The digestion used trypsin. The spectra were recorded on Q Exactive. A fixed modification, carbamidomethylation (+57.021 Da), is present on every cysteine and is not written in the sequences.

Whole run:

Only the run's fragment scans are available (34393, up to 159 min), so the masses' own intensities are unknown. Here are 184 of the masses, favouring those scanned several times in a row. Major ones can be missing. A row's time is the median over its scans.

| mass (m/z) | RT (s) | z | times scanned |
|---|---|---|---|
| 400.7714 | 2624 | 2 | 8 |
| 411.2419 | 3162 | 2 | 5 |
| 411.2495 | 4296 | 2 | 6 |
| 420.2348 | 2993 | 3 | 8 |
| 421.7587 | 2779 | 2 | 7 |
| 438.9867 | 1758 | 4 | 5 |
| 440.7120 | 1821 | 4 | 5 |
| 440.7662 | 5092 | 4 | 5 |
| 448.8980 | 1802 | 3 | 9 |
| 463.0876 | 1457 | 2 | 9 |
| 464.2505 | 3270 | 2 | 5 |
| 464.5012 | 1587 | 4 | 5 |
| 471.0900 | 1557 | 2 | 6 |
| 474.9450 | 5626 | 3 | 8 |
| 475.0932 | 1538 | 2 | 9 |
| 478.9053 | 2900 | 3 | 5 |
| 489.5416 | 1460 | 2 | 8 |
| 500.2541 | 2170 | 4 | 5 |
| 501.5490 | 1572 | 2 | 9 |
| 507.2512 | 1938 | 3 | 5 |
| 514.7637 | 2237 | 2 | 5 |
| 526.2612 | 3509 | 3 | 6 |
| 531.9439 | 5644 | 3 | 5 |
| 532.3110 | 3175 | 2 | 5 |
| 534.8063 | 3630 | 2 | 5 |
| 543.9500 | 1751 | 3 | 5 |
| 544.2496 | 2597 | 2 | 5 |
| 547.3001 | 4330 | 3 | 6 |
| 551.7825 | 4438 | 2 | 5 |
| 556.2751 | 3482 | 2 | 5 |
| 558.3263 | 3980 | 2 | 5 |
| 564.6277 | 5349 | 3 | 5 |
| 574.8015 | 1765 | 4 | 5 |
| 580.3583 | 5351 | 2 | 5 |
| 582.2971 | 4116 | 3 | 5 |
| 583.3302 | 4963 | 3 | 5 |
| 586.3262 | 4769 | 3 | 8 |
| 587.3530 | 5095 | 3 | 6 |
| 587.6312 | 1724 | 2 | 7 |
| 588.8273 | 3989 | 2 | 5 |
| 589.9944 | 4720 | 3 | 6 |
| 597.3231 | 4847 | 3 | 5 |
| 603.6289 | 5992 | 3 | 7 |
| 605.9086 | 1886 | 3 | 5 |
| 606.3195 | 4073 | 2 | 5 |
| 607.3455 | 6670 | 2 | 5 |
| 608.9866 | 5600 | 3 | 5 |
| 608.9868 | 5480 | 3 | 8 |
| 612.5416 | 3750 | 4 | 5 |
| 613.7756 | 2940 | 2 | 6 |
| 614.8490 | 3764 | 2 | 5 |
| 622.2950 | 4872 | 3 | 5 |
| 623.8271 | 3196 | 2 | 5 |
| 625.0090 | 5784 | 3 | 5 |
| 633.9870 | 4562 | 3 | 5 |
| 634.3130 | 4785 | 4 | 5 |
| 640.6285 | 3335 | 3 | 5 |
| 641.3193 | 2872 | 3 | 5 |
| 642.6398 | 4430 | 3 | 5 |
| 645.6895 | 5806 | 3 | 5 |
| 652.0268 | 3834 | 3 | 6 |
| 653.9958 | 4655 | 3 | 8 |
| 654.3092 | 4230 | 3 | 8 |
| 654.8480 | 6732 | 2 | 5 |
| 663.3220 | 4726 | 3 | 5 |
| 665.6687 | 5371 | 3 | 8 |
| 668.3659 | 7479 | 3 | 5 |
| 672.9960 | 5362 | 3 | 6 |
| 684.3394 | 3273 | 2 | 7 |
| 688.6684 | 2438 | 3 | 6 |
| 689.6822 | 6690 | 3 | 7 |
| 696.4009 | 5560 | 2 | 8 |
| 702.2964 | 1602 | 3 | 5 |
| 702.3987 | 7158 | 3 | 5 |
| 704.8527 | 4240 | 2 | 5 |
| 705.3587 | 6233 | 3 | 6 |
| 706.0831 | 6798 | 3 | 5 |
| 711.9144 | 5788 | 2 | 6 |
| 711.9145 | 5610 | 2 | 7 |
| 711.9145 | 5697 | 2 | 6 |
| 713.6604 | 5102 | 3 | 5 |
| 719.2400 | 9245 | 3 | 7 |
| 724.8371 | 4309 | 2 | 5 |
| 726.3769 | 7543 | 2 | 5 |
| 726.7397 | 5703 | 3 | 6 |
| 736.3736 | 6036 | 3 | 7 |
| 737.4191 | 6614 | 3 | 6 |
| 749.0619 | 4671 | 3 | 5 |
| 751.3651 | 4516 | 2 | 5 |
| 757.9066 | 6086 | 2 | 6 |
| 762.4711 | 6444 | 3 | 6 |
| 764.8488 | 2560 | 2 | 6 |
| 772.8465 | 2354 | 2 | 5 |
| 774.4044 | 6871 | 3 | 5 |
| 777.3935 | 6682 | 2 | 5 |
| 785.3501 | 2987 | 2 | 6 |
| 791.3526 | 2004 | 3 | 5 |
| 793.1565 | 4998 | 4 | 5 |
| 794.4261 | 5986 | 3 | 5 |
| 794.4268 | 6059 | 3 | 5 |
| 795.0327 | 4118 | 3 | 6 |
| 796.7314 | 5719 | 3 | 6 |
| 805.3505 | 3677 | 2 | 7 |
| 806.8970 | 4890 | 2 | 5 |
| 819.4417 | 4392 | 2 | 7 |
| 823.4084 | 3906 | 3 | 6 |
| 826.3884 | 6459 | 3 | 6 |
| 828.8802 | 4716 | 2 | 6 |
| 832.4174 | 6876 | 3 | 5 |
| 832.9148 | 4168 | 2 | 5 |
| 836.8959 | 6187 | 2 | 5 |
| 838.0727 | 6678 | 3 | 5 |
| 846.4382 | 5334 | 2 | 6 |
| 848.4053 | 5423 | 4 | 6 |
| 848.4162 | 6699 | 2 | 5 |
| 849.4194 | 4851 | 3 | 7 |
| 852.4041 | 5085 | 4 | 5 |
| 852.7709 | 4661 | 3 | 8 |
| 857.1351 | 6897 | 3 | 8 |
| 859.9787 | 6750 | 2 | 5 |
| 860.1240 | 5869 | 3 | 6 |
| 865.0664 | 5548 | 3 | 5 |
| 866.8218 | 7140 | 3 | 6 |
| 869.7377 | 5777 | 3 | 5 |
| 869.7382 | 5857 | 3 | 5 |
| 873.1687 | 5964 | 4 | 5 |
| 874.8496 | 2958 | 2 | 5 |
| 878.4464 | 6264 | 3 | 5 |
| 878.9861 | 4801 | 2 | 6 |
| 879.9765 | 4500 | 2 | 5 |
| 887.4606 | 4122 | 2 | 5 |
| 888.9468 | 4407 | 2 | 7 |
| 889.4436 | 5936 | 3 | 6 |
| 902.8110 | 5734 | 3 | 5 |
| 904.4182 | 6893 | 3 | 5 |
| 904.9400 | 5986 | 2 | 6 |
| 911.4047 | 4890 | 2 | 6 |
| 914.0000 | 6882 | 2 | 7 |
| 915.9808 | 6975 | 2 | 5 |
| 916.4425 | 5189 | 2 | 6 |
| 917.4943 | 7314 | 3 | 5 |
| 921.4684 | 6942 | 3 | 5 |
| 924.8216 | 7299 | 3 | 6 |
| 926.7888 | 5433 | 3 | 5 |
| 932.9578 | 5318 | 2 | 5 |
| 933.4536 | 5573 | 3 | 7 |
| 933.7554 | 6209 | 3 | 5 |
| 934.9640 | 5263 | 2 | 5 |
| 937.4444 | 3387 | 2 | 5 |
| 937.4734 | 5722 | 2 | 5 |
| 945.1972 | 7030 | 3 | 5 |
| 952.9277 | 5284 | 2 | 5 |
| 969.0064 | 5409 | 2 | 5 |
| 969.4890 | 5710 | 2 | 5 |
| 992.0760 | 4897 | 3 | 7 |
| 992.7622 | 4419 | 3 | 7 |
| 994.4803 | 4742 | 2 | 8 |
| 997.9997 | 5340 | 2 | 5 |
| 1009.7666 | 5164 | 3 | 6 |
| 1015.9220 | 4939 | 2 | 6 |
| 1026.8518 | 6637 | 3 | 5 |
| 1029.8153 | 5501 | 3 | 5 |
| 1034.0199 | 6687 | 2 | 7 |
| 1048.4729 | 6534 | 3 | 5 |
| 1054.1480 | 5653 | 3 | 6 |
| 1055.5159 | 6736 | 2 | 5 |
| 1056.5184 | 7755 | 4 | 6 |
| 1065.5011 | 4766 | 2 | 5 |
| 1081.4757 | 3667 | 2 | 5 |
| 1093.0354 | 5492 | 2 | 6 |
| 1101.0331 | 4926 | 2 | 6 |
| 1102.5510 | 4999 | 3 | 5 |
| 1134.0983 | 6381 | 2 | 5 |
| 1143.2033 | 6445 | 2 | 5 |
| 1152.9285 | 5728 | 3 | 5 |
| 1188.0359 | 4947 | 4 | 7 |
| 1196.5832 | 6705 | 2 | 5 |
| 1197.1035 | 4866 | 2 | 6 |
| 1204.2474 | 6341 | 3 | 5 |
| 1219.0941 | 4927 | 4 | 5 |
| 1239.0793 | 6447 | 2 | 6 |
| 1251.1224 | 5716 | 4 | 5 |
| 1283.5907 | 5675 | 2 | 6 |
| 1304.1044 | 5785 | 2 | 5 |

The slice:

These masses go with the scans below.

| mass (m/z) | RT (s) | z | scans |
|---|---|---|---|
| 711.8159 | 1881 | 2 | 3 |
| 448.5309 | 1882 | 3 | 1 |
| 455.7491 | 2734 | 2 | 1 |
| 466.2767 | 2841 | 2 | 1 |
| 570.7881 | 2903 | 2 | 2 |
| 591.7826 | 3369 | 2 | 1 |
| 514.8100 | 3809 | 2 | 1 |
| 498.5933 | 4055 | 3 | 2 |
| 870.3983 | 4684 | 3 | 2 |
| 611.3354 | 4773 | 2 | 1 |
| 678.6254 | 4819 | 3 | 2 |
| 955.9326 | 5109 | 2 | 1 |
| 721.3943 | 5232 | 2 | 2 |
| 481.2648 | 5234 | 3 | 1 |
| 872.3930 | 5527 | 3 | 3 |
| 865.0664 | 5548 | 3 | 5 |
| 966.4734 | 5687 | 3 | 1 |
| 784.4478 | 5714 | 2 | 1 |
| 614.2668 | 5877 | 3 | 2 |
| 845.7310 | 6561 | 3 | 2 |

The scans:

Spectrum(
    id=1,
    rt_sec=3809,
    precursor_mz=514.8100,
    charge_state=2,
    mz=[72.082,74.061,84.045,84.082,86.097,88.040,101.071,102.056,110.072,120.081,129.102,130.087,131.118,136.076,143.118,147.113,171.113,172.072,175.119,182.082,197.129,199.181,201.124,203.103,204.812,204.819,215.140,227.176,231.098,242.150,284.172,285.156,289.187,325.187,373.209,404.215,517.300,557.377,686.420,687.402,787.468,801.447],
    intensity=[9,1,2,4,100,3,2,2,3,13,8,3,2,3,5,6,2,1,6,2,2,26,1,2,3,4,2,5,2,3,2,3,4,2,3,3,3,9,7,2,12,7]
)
Fragment matches:
m/z 147.113: y1
m/z 289.187: y3
m/z 686.420: y7
m/z 787.468: y8
m/z 242.150: b2
m/z 129.102: y1-H2O
m/z 130.087: y1-NH3
m/z 201.124: y2-NH3
m/z 325.187: b3-H2O
m/z 143.118: int. LG-CO
m/z 171.113: int. LG
m/z 72.082: imm(V)
m/z 74.061: imm(T)
m/z 84.045: imm(Q-NH3)
m/z 84.082: imm(K-NH3)
m/z 86.097: imm(L/I)
m/z 101.071: imm(Q)
Likeliest peptide: LQTVQLGAAK
Match confidence: uncertain

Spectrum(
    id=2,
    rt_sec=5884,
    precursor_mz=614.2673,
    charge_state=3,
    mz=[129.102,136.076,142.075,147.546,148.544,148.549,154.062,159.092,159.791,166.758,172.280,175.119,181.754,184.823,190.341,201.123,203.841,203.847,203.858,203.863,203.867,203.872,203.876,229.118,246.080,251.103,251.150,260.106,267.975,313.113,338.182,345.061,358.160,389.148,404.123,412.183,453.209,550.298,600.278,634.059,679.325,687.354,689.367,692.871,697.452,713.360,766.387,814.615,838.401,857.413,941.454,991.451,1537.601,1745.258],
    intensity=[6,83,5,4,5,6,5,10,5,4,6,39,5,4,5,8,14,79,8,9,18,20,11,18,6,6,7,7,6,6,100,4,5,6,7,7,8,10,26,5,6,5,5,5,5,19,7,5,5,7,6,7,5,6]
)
Fragment matches: no ion series assigned
Likeliest peptide: no confident match

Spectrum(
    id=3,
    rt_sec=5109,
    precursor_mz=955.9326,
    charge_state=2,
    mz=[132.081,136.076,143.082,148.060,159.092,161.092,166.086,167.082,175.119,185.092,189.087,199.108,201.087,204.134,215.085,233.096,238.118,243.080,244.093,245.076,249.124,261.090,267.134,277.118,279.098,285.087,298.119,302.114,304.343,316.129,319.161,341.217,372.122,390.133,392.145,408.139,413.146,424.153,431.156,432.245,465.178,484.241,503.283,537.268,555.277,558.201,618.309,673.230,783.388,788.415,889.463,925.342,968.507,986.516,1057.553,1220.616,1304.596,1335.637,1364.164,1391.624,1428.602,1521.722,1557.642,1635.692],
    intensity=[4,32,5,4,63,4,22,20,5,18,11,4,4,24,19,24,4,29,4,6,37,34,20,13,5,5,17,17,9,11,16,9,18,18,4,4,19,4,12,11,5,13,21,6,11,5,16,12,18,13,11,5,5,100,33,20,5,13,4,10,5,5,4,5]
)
Fragment matches:
m/z 204.134: y2
m/z 319.161: y3
m/z 432.245: y4
m/z 503.283: y5
m/z 618.309: y6
m/z 788.415: y8
m/z 889.463: y9
m/z 986.516: y10
m/z 1057.553: y11
m/z 1220.616: y12
m/z 1335.637: y13
m/z 1521.722: y14
m/z 261.090: b2
m/z 390.133: b3
m/z 925.342: b7
m/z 968.507: y10-H2O
m/z 243.080: b2-H2O
m/z 372.122: b3-H2O
m/z 558.201: b4-H2O
m/z 673.230: b5-H2O
m/z 233.096: a2
m/z 199.108: int. PT
m/z 279.098: int. DY
m/z 298.119: int. EW-H2O
m/z 302.114: int. WD
m/z 316.129: int. EW
m/z 413.146: int. EWD-H2O
m/z 431.156: int. EWD
m/z 465.178: int. WDY
m/z 484.241: int. PTGLD
m/z 555.277: int. PTGLDA
m/z 136.076: imm(Y)
m/z 159.092: imm(W)
Likeliest peptide: EMEWDYAPTGLDALDGK
Match confidence: secure

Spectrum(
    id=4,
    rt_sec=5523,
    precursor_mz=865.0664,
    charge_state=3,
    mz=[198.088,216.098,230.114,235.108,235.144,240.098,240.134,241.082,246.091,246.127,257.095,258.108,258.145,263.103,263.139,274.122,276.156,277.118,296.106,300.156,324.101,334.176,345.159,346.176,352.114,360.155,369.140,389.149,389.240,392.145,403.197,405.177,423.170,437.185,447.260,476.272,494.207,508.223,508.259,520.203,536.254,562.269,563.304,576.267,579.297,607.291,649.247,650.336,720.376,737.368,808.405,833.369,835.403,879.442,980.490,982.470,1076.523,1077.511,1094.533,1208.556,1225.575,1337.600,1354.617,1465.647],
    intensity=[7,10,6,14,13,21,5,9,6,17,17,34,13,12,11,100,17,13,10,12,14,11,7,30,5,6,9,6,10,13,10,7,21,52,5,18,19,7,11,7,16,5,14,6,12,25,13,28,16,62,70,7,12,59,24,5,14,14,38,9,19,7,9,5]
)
Fragment matches:
m/z 276.156: y2
m/z 389.240: y3
m/z 476.272: y4
m/z 563.304: y5
m/z 650.336: y6
m/z 737.368: y7
m/z 808.405: y8
m/z 879.442: y9
m/z 980.490: y10
m/z 1094.533: y11
m/z 1225.575: y12
m/z 1354.617: y13
m/z 274.122: b2
m/z 437.185: b3
m/z 536.254: b4
m/z 607.291: b5
m/z 720.376: b6
m/z 835.403: b7
m/z 982.470: b8
m/z 258.145: y2-H2O
m/z 1076.523: y11-H2O
m/z 1077.511: y11-NH3
m/z 1208.556: y12-NH3
m/z 1337.600: y13-NH3
m/z 1465.647: y14-NH3
m/z 246.127: a2
m/z 508.259: a4
m/z 579.297: a5
m/z 198.088: int. NT-H2O
m/z 216.098: int. NT
m/z 230.114: int. AAS
m/z 235.108: int. DF-CO
m/z 235.144: int. YV-CO
m/z 240.098: int. EQ-H2O
m/z 246.091: int. MN
m/z 258.108: int. EQ
m/z 263.103: int. DF
m/z 263.139: int. YV
m/z 277.118: int. FE
m/z 296.106: int. CY-CO
m/z 300.156: int. ALD
m/z 324.101: int. CY
m/z 334.176: int. YVA
m/z 389.149: int. QEM
m/z 392.145: int. DFE
m/z 405.177: int. FEQ
m/z 423.170: int. CYV
m/z 447.260: int. YVAL
m/z 494.207: int. CYVA
m/z 520.203: int. DFEQ
Likeliest peptide: LCYVALDFEQEMNTAASSSSLEK
Match confidence: secure

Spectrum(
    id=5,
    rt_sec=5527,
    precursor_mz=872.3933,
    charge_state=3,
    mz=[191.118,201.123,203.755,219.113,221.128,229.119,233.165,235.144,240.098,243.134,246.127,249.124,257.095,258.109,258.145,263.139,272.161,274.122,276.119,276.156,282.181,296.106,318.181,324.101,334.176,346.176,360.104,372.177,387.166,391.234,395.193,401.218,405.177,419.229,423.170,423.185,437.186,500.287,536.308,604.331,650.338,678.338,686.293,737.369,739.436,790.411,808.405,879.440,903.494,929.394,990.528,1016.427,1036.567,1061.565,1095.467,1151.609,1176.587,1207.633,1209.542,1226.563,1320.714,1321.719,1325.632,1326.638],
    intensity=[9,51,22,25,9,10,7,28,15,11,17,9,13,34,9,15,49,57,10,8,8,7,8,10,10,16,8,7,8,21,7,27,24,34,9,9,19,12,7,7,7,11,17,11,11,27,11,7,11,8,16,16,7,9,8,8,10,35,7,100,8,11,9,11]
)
Fragment matches:
m/z 276.156: y2
m/z 650.338: y6
m/z 737.369: y7
m/z 808.405: y8
m/z 879.440: y9
m/z 274.122: b2
m/z 437.186: b3
m/z 258.145: y2-H2O
m/z 246.127: a2
Likeliest peptide: LCYVALDFEQEMNTAASSSSLEK and a sodium ion in place of a proton (+21.982 Da), position not fixed by the fragments
Match confidence: uncertain

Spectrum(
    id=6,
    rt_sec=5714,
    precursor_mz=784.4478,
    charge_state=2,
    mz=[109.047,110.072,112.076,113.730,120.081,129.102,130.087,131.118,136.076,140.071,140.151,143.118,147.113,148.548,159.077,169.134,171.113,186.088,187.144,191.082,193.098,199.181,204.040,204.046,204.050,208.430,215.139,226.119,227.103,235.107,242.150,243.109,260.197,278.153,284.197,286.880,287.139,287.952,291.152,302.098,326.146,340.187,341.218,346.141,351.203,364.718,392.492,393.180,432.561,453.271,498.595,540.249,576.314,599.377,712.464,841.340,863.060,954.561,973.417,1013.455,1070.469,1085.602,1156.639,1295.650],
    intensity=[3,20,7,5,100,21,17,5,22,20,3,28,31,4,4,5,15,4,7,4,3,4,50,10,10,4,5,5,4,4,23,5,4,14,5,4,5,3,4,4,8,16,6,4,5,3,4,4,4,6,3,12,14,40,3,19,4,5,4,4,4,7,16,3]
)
Fragment matches:
m/z 147.113: y1
m/z 260.197: y2
m/z 599.377: y5
m/z 712.464: y6
m/z 954.561: y8
m/z 1085.602: y9
m/z 1156.639: y10
m/z 171.113: b2
m/z 284.197: b3
m/z 129.102: y1-H2O
m/z 130.087: y1-NH3
m/z 143.118: a2
m/z 340.187: int. LPE
m/z 453.271: int. LPEL
Likeliest peptide: GIIQAMNQLPELIK
Match confidence: secure
Likely co-fragmented peptide: GGQTIEAMEDFTGGLGEDFDMK, charge 3, m/z 783.34; its peaks: b3 243.109, y2 278.153, y3 393.180, y4 540.249, y7 841.340

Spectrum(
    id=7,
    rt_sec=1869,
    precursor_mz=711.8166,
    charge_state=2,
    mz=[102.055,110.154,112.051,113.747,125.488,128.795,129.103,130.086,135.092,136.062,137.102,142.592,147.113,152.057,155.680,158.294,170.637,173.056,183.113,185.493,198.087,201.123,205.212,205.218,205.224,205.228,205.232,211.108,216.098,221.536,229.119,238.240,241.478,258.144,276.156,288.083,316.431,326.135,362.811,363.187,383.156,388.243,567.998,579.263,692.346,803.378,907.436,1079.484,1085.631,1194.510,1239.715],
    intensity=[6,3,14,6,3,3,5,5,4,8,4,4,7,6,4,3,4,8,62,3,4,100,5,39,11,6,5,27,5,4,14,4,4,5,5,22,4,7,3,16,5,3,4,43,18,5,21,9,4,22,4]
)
Fragment matches:
m/z 147.113: y1
m/z 276.156: y2
m/z 363.187: y3
m/z 579.263: y5
m/z 692.346: y6
m/z 907.436: y8
m/z 1079.484: y10
m/z 1194.510: y11
m/z 229.119: b2
m/z 129.103: y1-H2O
m/z 130.086: y1-NH3
m/z 258.144: y2-H2O
m/z 803.378: y7-NH3
m/z 211.108: b2-H2O
m/z 326.135: b3-H2O
m/z 383.156: b4-H2O
m/z 102.055: a1
m/z 201.123: a2
m/z 173.056: int. DG
m/z 198.087: int. SQ-H2O
m/z 216.098: int. SQ
m/z 288.083: int. DGD
Likeliest peptide: EVDGDSQLSESEK
Match confidence: secure

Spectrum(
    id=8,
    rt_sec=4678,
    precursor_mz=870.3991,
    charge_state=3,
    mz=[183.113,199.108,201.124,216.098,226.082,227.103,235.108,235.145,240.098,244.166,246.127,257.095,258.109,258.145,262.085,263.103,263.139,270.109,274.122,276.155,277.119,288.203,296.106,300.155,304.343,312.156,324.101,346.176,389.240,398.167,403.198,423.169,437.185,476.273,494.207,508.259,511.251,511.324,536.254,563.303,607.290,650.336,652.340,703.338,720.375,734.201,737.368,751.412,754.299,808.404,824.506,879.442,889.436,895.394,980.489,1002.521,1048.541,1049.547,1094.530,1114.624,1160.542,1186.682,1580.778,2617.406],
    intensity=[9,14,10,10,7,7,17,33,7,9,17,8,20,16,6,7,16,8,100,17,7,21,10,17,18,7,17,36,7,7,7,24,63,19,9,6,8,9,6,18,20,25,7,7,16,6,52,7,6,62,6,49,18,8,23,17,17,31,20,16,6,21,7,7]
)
Compared with scan 4, the neutral mass is about 16.00 Da heavier. The peaks in common include that scan's y4, y5, y6, y7, y8, y9, y10 and y11.
Fragment matches:
m/z 276.155: y2
m/z 389.240: y3
m/z 476.273: y4
m/z 563.303: y5
m/z 650.336: y6
m/z 737.368: y7
m/z 808.404: y8
m/z 879.442: y9
m/z 980.489: y10
m/z 1094.530: y11
m/z 274.122: b2
m/z 437.185: b3
m/z 536.254: b4
m/z 607.290: b5
m/z 720.375: b6
m/z 258.145: y2-H2O
m/z 246.127: a2
m/z 508.259: a4
m/z 183.113: int. SL-H2O
m/z 201.124: int. SL
m/z 216.098: int. NT
m/z 235.108: int. DF-CO
m/z 235.145: int. YV-CO
m/z 240.098: int. EQ-H2O
m/z 258.109: int. EQ
m/z 262.085: int. M[Oxidation]N
m/z 263.103: int. DF
m/z 263.139: int. YV
m/z 277.119: int. FE
m/z 296.106: int. CY-CO
m/z 300.155: int. ALD
m/z 324.101: int. CY
m/z 423.169: int. CYV
m/z 494.207: int. CYVA
Likeliest peptide: LCYVALDFEQEM[Oxidation]NTAASSSSLEK
Match confidence: secure

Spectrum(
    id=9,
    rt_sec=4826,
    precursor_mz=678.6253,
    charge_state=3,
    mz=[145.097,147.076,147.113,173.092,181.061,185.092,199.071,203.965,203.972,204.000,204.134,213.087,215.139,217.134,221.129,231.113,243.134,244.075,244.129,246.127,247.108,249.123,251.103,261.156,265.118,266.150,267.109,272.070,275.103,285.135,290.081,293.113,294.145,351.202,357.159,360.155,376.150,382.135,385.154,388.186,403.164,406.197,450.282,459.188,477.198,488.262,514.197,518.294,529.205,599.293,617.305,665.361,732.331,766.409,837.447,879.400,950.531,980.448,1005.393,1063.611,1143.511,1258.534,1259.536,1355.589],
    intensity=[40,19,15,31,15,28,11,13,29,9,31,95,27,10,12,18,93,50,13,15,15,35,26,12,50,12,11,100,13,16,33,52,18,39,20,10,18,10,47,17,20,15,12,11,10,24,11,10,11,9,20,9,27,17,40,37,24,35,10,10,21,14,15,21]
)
Fragment matches:
m/z 147.113: y1
m/z 204.134: y2
m/z 351.202: y3
m/z 488.262: y4
m/z 617.305: y5
m/z 732.331: y6
m/z 879.400: y7
m/z 980.448: y8
m/z 1143.511: y9
m/z 1258.534: y10
m/z 1355.589: y11
m/z 290.081: b2
m/z 403.164: b3
m/z 599.293: y5-H2O
m/z 272.070: b2-H2O
m/z 385.154: b3-H2O
m/z 514.197: b4-H2O
m/z 360.155: int. FPD
m/z 376.150: int. PDY
m/z 382.135: int. DEH
m/z 477.198: int. PDYT
m/z 529.205: int. FDEH
m/z 1259.536: y10 13C
Likeliest peptide: ECLEFPDYTFDEHFGK
Match confidence: secure

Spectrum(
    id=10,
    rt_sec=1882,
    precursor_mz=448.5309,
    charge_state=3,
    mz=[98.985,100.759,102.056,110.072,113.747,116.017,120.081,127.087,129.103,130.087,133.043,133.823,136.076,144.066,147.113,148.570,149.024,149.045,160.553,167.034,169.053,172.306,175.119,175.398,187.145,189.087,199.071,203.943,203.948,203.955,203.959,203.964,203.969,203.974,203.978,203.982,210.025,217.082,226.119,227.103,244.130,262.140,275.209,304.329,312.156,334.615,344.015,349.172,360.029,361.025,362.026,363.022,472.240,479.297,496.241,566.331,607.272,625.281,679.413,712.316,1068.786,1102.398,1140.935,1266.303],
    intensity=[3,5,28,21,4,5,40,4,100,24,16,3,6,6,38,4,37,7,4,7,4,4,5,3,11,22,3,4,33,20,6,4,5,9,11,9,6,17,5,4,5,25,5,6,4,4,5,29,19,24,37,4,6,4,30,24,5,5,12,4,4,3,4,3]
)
Fragment matches:
m/z 147.113: y1
m/z 262.140: y2
m/z 349.172: y3
m/z 496.241: y4
m/z 625.281: y5
m/z 712.316: y6
m/z 1102.398: y9
m/z 472.240: b4
m/z 129.103: y1-H2O
m/z 130.087: y1-NH3
m/z 244.130: y2-H2O
m/z 607.272: y5-H2O
m/z 102.056: imm(E)
m/z 120.081: imm(F)
m/z 133.043: imm(C(cam))
Likeliest peptide: IKDDCSEFSDK
Match confidence: secure

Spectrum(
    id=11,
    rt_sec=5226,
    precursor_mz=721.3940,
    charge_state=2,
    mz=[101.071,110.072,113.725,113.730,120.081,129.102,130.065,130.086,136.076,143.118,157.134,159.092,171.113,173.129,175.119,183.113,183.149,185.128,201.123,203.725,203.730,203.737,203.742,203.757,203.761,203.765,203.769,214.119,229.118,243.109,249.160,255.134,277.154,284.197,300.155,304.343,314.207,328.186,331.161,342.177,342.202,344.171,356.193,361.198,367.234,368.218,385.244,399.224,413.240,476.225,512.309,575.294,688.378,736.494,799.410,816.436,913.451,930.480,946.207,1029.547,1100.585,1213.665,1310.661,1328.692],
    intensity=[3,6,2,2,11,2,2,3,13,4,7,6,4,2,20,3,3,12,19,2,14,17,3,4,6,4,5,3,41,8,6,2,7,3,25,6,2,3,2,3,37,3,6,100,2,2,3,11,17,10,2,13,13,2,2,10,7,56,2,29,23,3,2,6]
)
Fragment matches:
m/z 175.119: y1
m/z 361.198: y2
m/z 476.225: y3
m/z 575.294: y4
m/z 688.378: y5
m/z 816.436: y6
m/z 930.480: y7
m/z 1029.547: y8
m/z 1100.585: y9
m/z 1213.665: y10
m/z 1328.692: y11
m/z 229.118: b2
m/z 342.202: b3
m/z 413.240: b4
m/z 512.309: b5
m/z 344.171: y2-NH3
m/z 799.410: y6-NH3
m/z 913.451: y7-NH3
m/z 201.123: a2
m/z 314.207: a3
m/z 385.244: a4
m/z 143.118: int. AV-CO
m/z 157.134: int. LA-CO
m/z 171.113: int. AV
m/z 185.128: int. LA
m/z 214.119: int. VN
m/z 243.109: int. NQ
m/z 284.197: int. LAV
m/z 300.155: int. DLA
m/z 328.186: int. IVD
m/z 342.177: int. VNQ
m/z 356.193: int. NQI
m/z 399.224: int. DLAV
m/z 101.071: imm(Q)
m/z 159.092: imm(W)
Likeliest peptide: IDLAVNQIVDWR
Match confidence: secure

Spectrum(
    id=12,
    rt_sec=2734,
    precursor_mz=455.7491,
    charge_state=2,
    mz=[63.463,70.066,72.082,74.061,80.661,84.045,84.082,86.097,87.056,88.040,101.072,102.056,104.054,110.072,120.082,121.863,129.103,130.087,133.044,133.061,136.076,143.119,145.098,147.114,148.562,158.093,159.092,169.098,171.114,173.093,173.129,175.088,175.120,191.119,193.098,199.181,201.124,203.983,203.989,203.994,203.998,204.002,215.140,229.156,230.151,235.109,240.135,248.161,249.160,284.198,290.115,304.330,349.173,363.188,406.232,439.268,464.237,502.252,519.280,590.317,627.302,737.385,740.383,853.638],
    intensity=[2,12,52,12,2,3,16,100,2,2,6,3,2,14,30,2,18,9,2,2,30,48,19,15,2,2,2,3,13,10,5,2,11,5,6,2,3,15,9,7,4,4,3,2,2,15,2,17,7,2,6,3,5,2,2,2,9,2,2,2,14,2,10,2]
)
Fragment matches:
m/z 147.114: y1
m/z 248.161: y2
m/z 363.188: y3
m/z 464.237: y4
m/z 627.302: y5
m/z 740.383: y6
m/z 171.114: b2
m/z 284.198: b3
m/z 129.103: y1-H2O
m/z 130.087: y1-NH3
m/z 230.151: y2-H2O
m/z 143.119: a2
m/z 74.061: imm(T)
m/z 84.082: imm(K-NH3)
m/z 86.097: imm(L/I)
m/z 88.040: imm(D)
m/z 136.076: imm(Y)
Likeliest peptide: GLLYTDTK
Match confidence: secure

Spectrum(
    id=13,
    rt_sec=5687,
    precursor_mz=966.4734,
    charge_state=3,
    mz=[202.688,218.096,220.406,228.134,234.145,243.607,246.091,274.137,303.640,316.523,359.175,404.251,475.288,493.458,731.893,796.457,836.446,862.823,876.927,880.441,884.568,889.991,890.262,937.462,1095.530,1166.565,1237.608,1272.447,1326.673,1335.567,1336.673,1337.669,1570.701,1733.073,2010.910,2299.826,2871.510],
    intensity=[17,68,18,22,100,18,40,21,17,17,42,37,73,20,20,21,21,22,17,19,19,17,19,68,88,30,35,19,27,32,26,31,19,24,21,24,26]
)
Fragment matches:
m/z 234.145: y2
m/z 404.251: y4
m/z 475.288: y5
m/z 880.441: y8
m/z 937.462: y9
m/z 1095.530: y11
m/z 1166.565: y12
m/z 1237.608: y13
m/z 1336.673: y14
m/z 1326.673: y27^2+
m/z 246.091: b2
m/z 359.175: b3
m/z 1335.567: b13
m/z 218.096: a2
m/z 1337.669: y14 13C
Likeliest peptide: NMITGTSQADCGVLIVAAGTGEFEAGISK
Match confidence: probable

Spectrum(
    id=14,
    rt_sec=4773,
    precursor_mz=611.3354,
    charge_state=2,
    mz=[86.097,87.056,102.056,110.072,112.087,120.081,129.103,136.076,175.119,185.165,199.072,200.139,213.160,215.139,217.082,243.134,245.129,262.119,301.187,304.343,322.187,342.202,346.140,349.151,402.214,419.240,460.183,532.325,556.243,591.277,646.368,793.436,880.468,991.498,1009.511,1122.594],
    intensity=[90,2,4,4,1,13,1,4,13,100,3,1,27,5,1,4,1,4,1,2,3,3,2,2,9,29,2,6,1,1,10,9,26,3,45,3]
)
Fragment matches:
m/z 175.119: y1
m/z 322.187: y2
m/z 419.240: y3
m/z 532.325: y4
m/z 646.368: y5
m/z 793.436: y6
m/z 880.468: y7
m/z 1009.511: y8
m/z 1122.594: y9
m/z 213.160: b2
m/z 342.202: b3
m/z 402.214: y3-NH3
m/z 991.498: y8-H2O
m/z 185.165: a2
m/z 199.072: int. ES-H2O
m/z 215.139: int. IE-CO
m/z 217.082: int. ES
m/z 243.134: int. IE
m/z 245.129: int. PF
m/z 262.119: int. FN
m/z 349.151: int. SFN
m/z 86.097: imm(L/I)
m/z 87.056: imm(N)
m/z 102.056: imm(E)
m/z 112.087: imm(R-NH3)
m/z 120.081: imm(F)
Likeliest peptide: VIESFNIPFR
Match confidence: secure

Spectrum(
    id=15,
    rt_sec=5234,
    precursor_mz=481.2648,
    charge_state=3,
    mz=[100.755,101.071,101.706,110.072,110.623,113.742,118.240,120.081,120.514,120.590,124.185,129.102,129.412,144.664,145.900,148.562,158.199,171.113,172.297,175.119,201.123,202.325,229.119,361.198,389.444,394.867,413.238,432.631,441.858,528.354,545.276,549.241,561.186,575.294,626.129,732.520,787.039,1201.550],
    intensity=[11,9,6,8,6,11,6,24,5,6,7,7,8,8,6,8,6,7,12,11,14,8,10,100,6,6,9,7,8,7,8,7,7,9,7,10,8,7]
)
Same neutral mass as scan 11, in a different charge state and at about the same time. Shared peaks include that scan's b2, b4, y1, y2 and y4.
Fragment matches:
m/z 175.119: y1
m/z 361.198: y2
m/z 575.294: y4
m/z 229.119: b2
m/z 413.238: b4
m/z 201.123: a2
m/z 101.071: imm(Q)
Likeliest peptide: IDLAVNQIVDWR
Match confidence: probable

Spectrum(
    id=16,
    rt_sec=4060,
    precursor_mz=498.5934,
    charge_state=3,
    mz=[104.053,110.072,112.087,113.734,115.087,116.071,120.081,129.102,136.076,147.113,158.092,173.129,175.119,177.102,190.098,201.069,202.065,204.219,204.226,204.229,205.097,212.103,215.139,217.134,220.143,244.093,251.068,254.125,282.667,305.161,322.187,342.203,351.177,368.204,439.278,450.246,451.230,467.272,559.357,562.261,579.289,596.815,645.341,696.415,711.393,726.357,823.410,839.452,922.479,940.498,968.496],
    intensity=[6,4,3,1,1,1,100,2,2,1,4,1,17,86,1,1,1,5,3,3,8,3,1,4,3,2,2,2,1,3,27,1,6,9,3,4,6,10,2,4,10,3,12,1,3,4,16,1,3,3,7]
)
Fragment matches:
m/z 175.119: y1
m/z 322.187: y2
m/z 451.230: y3
m/z 579.289: y4
m/z 726.357: y5
m/z 823.410: y6
m/z 922.479: y7
m/z 596.815: y9^2+
m/z 645.341: y10^2+
m/z 205.097: b2
m/z 158.092: y1-NH3
m/z 305.161: y2-NH3
m/z 562.261: y4-NH3
m/z 177.102: a2
m/z 212.103: int. PN
m/z 368.204: int. PNR
m/z 467.272: int. PNRV
m/z 711.393: int. PNRVPF
m/z 112.087: imm(R-NH3)
m/z 120.081: imm(F)
Likeliest peptide: GFPNRVPFQEFR
Match confidence: secure

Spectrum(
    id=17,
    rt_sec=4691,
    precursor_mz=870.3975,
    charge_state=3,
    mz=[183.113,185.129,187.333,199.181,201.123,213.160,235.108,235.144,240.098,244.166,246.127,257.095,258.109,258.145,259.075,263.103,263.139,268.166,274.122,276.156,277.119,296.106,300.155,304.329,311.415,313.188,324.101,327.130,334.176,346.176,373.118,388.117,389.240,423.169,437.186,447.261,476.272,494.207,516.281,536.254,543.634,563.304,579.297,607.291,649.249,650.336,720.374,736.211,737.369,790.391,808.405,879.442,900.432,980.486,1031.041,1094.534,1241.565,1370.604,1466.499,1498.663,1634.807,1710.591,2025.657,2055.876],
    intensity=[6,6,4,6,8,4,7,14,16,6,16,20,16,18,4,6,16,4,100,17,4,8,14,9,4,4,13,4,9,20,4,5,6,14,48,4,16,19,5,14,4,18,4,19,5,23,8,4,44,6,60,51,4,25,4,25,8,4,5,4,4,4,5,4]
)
The same precursor as scan 8 and at about the same time. Shared peaks include scan 8's y4, y5, y6, y7, y8, y9, y10 and y11.
Fragment matches:
m/z 276.156: y2
m/z 389.240: y3
m/z 476.272: y4
m/z 563.304: y5
m/z 650.336: y6
m/z 737.369: y7
m/z 808.405: y8
m/z 879.442: y9
m/z 980.486: y10
m/z 1094.534: y11
m/z 1241.565: y12
m/z 1370.604: y13
m/z 1498.663: y14
m/z 274.122: b2
m/z 437.186: b3
m/z 536.254: b4
m/z 607.291: b5
m/z 720.374: b6
m/z 258.145: y2-H2O
m/z 790.391: y8-H2O
m/z 246.127: a2
m/z 579.297: a5
m/z 183.113: int. SL-H2O
m/z 185.129: int. AL
m/z 201.123: int. SL
m/z 235.108: int. DF-CO
m/z 235.144: int. YV-CO
m/z 240.098: int. EQ-H2O
m/z 258.109: int. EQ
m/z 263.103: int. DF
m/z 263.139: int. YV
m/z 277.119: int. FE
m/z 296.106: int. CY-CO
m/z 300.155: int. ALD
m/z 324.101: int. CY
m/z 334.176: int. YVA
m/z 423.169: int. CYV
m/z 447.261: int. YVAL
m/z 494.207: int. CYVA
Likeliest peptide: LCYVALDFEQEM[Oxidation]NTAASSSSLEK
Match confidence: secure

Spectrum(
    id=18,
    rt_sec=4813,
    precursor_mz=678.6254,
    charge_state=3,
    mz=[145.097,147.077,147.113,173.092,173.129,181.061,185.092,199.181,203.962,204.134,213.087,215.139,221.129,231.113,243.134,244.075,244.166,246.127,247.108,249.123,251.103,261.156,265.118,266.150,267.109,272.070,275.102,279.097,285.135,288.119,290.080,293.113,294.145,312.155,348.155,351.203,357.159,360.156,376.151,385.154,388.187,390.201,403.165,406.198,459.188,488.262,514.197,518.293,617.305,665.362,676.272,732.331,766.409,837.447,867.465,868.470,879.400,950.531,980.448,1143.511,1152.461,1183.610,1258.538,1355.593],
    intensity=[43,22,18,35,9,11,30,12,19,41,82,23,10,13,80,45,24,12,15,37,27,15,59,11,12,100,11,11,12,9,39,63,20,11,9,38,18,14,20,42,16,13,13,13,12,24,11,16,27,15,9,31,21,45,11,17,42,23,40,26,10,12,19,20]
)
Same precursor as scan 9 and at about the same time. Shared peaks include scan 9's y4, y5, y6, y7, y8, y9, y10 and y11.
Fragment matches:
m/z 147.113: y1
m/z 204.134: y2
m/z 351.203: y3
m/z 488.262: y4
m/z 617.305: y5
m/z 732.331: y6
m/z 879.400: y7
m/z 980.448: y8
m/z 1143.511: y9
m/z 1258.538: y10
m/z 1355.593: y11
m/z 290.080: b2
m/z 403.165: b3
m/z 272.070: b2-H2O
m/z 385.154: b3-H2O
m/z 514.197: b4-H2O
m/z 360.156: int. FPD
m/z 376.151: int. PDY
m/z 390.201: int. LEF
Likeliest peptide: ECLEFPDYTFDEHFGK
Match confidence: secure

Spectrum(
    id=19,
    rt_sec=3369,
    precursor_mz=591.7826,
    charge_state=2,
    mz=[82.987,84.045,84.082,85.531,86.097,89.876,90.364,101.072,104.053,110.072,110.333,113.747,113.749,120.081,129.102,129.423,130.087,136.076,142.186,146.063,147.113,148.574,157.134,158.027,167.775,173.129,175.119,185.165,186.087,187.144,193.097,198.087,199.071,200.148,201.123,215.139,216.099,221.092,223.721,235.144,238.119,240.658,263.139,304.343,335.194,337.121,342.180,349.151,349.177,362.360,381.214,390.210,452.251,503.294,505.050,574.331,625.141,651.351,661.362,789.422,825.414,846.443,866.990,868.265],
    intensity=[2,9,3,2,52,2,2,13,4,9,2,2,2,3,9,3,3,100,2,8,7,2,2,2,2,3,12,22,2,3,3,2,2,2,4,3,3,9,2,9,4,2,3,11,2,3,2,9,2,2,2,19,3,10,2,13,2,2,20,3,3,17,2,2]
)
Fragment matches:
m/z 175.119: y1
m/z 390.210: y3
m/z 503.294: y4
m/z 574.331: y5
m/z 661.362: y6
m/z 789.422: y7
m/z 846.443: y8
m/z 337.121: b2
m/z 146.063: a1
m/z 173.129: int. LS-CO
m/z 186.087: int. GQ
m/z 193.097: int. YG-CO
m/z 198.087: int. QS-H2O
m/z 201.123: int. LS
m/z 216.099: int. QS
m/z 221.092: int. YG
m/z 349.151: int. YGQ
m/z 84.045: imm(Q-NH3)
m/z 86.097: imm(L/I)
m/z 101.072: imm(Q)
m/z 104.053: imm(M)
m/z 136.076: imm(Y)
Likeliest peptide: [Acetyl]-MYGQSALSQR
Match confidence: secure

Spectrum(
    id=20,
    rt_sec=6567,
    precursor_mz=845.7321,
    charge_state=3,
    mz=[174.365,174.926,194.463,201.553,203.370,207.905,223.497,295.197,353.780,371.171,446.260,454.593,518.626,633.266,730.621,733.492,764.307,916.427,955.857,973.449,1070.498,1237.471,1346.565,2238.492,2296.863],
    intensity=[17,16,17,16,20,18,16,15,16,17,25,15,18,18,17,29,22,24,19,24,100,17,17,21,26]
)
Fragment matches:
m/z 446.260: y4
m/z 916.427: y8
m/z 973.449: y9
m/z 1070.498: y10
m/z 764.307: b6
m/z 371.171: int. PSW
m/z 633.266: int. PSWFD
Likeliest peptide: MPSWFDILTLNM[Oxidation]PGPEDEEGIK
Match confidence: uncertain

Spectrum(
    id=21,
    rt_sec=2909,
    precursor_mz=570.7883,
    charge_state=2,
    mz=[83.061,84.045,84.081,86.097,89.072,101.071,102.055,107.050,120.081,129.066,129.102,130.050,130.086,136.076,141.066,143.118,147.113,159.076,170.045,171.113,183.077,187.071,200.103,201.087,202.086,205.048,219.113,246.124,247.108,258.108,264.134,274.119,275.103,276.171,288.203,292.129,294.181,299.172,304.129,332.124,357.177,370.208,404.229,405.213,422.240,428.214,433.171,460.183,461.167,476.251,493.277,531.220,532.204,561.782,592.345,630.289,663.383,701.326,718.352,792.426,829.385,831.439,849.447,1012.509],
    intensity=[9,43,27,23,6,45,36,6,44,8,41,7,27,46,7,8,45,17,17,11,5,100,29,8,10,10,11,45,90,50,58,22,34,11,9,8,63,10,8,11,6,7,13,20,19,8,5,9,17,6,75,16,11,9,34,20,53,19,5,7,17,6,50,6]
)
Fragment matches:
m/z 147.113: y1
m/z 294.181: y2
m/z 422.240: y3
m/z 493.277: y4
m/z 592.345: y5
m/z 663.383: y6
m/z 792.426: y7
m/z 849.447: y8
m/z 1012.509: y9
m/z 292.129: b2
m/z 129.102: y1-H2O
m/z 130.086: y1-NH3
m/z 276.171: y2-H2O
m/z 404.229: y3-H2O
m/z 405.213: y3-NH3
m/z 476.251: y4-NH3
m/z 831.439: y8-H2O
m/z 274.119: b2-H2O
m/z 275.103: b2-NH3
m/z 332.124: b3-NH3
m/z 460.183: b4-H2O
m/z 461.167: b4-NH3
m/z 531.220: b5-H2O
m/z 532.204: b5-NH3
m/z 630.289: b6-H2O
m/z 701.326: b7-H2O
m/z 829.385: b8-H2O
m/z 101.071: a1
m/z 264.134: a2
m/z 561.782: parent-H2O^2+
m/z 143.118: int. AV-CO
m/z 159.076: int. GE-CO
m/z 171.113: int. AV
m/z 183.077: int. EA-H2O
m/z 187.071: int. GE
m/z 200.103: int. AQ
m/z 201.087: int. EA
m/z 258.108: int. GEA
m/z 299.172: int. VAQ
m/z 357.177: int. GEAV
m/z 370.208: int. AVAQ
m/z 84.045: imm(E-H2O)
m/z 84.081: imm(K-NH3)
m/z 102.055: imm(E)
m/z 120.081: imm(F)
m/z 136.076: imm(Y)
Likeliest peptide: QYGEAVAQFK
Match confidence: secure

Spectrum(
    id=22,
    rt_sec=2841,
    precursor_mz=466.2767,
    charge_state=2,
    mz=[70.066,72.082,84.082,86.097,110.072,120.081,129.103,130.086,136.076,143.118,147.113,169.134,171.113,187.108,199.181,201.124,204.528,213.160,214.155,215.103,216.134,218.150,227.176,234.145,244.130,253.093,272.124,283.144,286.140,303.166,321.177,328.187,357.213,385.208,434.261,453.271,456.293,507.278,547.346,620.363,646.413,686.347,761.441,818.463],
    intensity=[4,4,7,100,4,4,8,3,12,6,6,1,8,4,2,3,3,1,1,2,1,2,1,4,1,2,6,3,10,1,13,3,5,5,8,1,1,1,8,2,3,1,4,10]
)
Fragment matches:
m/z 147.113: y1
m/z 234.145: y2
m/z 321.177: y3
m/z 434.261: y4
m/z 547.346: y5
m/z 646.413: y6
m/z 761.441: y7
m/z 818.463: y8
m/z 171.113: b2
m/z 286.140: b3
m/z 385.208: b4
m/z 129.103: y1-H2O
m/z 130.086: y1-NH3
m/z 216.134: y2-H2O
m/z 303.166: y3-H2O
m/z 143.118: a2
m/z 357.213: a4
m/z 187.108: int. DV-CO
m/z 199.181: int. II-CO
m/z 201.124: int. IS
m/z 213.160: int. VI
m/z 215.103: int. DV
m/z 227.176: int. II
m/z 272.124: int. GDV
m/z 328.187: int. DVI
m/z 72.082: imm(V)
m/z 84.082: imm(K-NH3)
m/z 86.097: imm(L/I)
Likeliest peptide: LGDVIISSK
Match confidence: secure

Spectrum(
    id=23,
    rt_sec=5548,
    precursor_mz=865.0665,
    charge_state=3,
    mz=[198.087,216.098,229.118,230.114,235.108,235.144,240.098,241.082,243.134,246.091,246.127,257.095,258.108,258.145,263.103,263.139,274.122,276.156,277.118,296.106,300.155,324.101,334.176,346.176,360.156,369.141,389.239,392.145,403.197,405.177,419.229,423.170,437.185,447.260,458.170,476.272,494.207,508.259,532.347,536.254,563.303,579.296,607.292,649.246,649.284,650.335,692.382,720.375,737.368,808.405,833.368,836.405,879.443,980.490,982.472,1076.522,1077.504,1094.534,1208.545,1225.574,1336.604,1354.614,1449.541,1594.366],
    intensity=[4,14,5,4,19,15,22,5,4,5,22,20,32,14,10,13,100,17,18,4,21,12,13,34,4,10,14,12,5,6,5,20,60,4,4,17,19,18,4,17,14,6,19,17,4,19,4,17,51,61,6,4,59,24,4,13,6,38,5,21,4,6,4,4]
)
The same precursor as scan 4 and at about the same time. Shared peaks include scan 4's y6, y7, y8, y9, y10, y11, y12 and y13.
Fragment matches:
m/z 276.156: y2
m/z 389.239: y3
m/z 476.272: y4
m/z 563.303: y5
m/z 650.335: y6
m/z 737.368: y7
m/z 808.405: y8
m/z 879.443: y9
m/z 980.490: y10
m/z 1094.534: y11
m/z 1225.574: y12
m/z 1354.614: y13
m/z 274.122: b2
m/z 437.185: b3
m/z 536.254: b4
m/z 607.292: b5
m/z 720.375: b6
m/z 982.472: b8
m/z 258.145: y2-H2O
m/z 1076.522: y11-H2O
m/z 1077.504: y11-NH3
m/z 1208.545: y12-NH3
m/z 1336.604: y13-H2O
m/z 246.127: a2
m/z 508.259: a4
m/z 579.296: a5
m/z 692.382: a6
m/z 198.087: int. NT-H2O
m/z 216.098: int. NT
m/z 229.118: int. LD
m/z 230.114: int. AAS
m/z 235.108: int. DF-CO
m/z 235.144: int. YV-CO
m/z 240.098: int. EQ-H2O
m/z 243.134: int. LE
m/z 246.091: int. MN
m/z 258.108: int. EQ
m/z 263.103: int. DF
m/z 263.139: int. YV
m/z 277.118: int. FE
m/z 296.106: int. CY-CO
m/z 300.155: int. ALD
m/z 324.101: int. CY
m/z 334.176: int. YVA
m/z 392.145: int. DFE
m/z 405.177: int. FEQ
m/z 423.170: int. CYV
m/z 447.260: int. YVAL
m/z 494.207: int. CYVA
Likeliest peptide: LCYVALDFEQEMNTAASSSSLEK
Match confidence: secure

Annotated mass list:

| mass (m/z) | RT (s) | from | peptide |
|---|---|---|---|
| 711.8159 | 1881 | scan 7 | EVDGDSQLSESEK |
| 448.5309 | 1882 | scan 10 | IKDDCSEFSDK |
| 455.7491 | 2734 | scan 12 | GLLYTDTK |
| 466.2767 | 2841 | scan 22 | LGDVIISSK |
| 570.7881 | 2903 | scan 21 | QYGEAVAQFK |
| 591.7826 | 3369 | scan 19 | [Acetyl]-MYGQSALSQR |
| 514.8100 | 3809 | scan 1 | LQTVQLGAAK (uncertain) |
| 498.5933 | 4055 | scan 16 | GFPNRVPFQEFR |
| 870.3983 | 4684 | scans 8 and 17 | LCYVALDFEQEM[Oxidation]NTAASSSSLEK |
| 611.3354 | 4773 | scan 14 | VIESFNIPFR |
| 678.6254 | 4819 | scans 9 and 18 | ECLEFPDYTFDEHFGK |
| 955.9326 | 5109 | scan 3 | EMEWDYAPTGLDALDGK |
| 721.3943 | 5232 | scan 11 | IDLAVNQIVDWR |
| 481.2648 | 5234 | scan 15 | IDLAVNQIVDWR |
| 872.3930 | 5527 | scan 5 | LCYVALDFEQEMNTAASSSSLEK plus a sodium ion in place of a proton (+21.982 Da), site not determined (only a guess) |
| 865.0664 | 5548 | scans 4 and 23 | LCYVALDFEQEMNTAASSSSLEK |
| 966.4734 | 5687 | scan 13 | NMITGTSQADCGVLIVAAGTGEFEAGISK |
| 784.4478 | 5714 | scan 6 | GIIQAMNQLPELIK |
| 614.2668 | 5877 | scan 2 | unassigned |
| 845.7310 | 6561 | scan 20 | MPSWFDILTLNM[Oxidation]PGPEDEEGIK (uncertain) |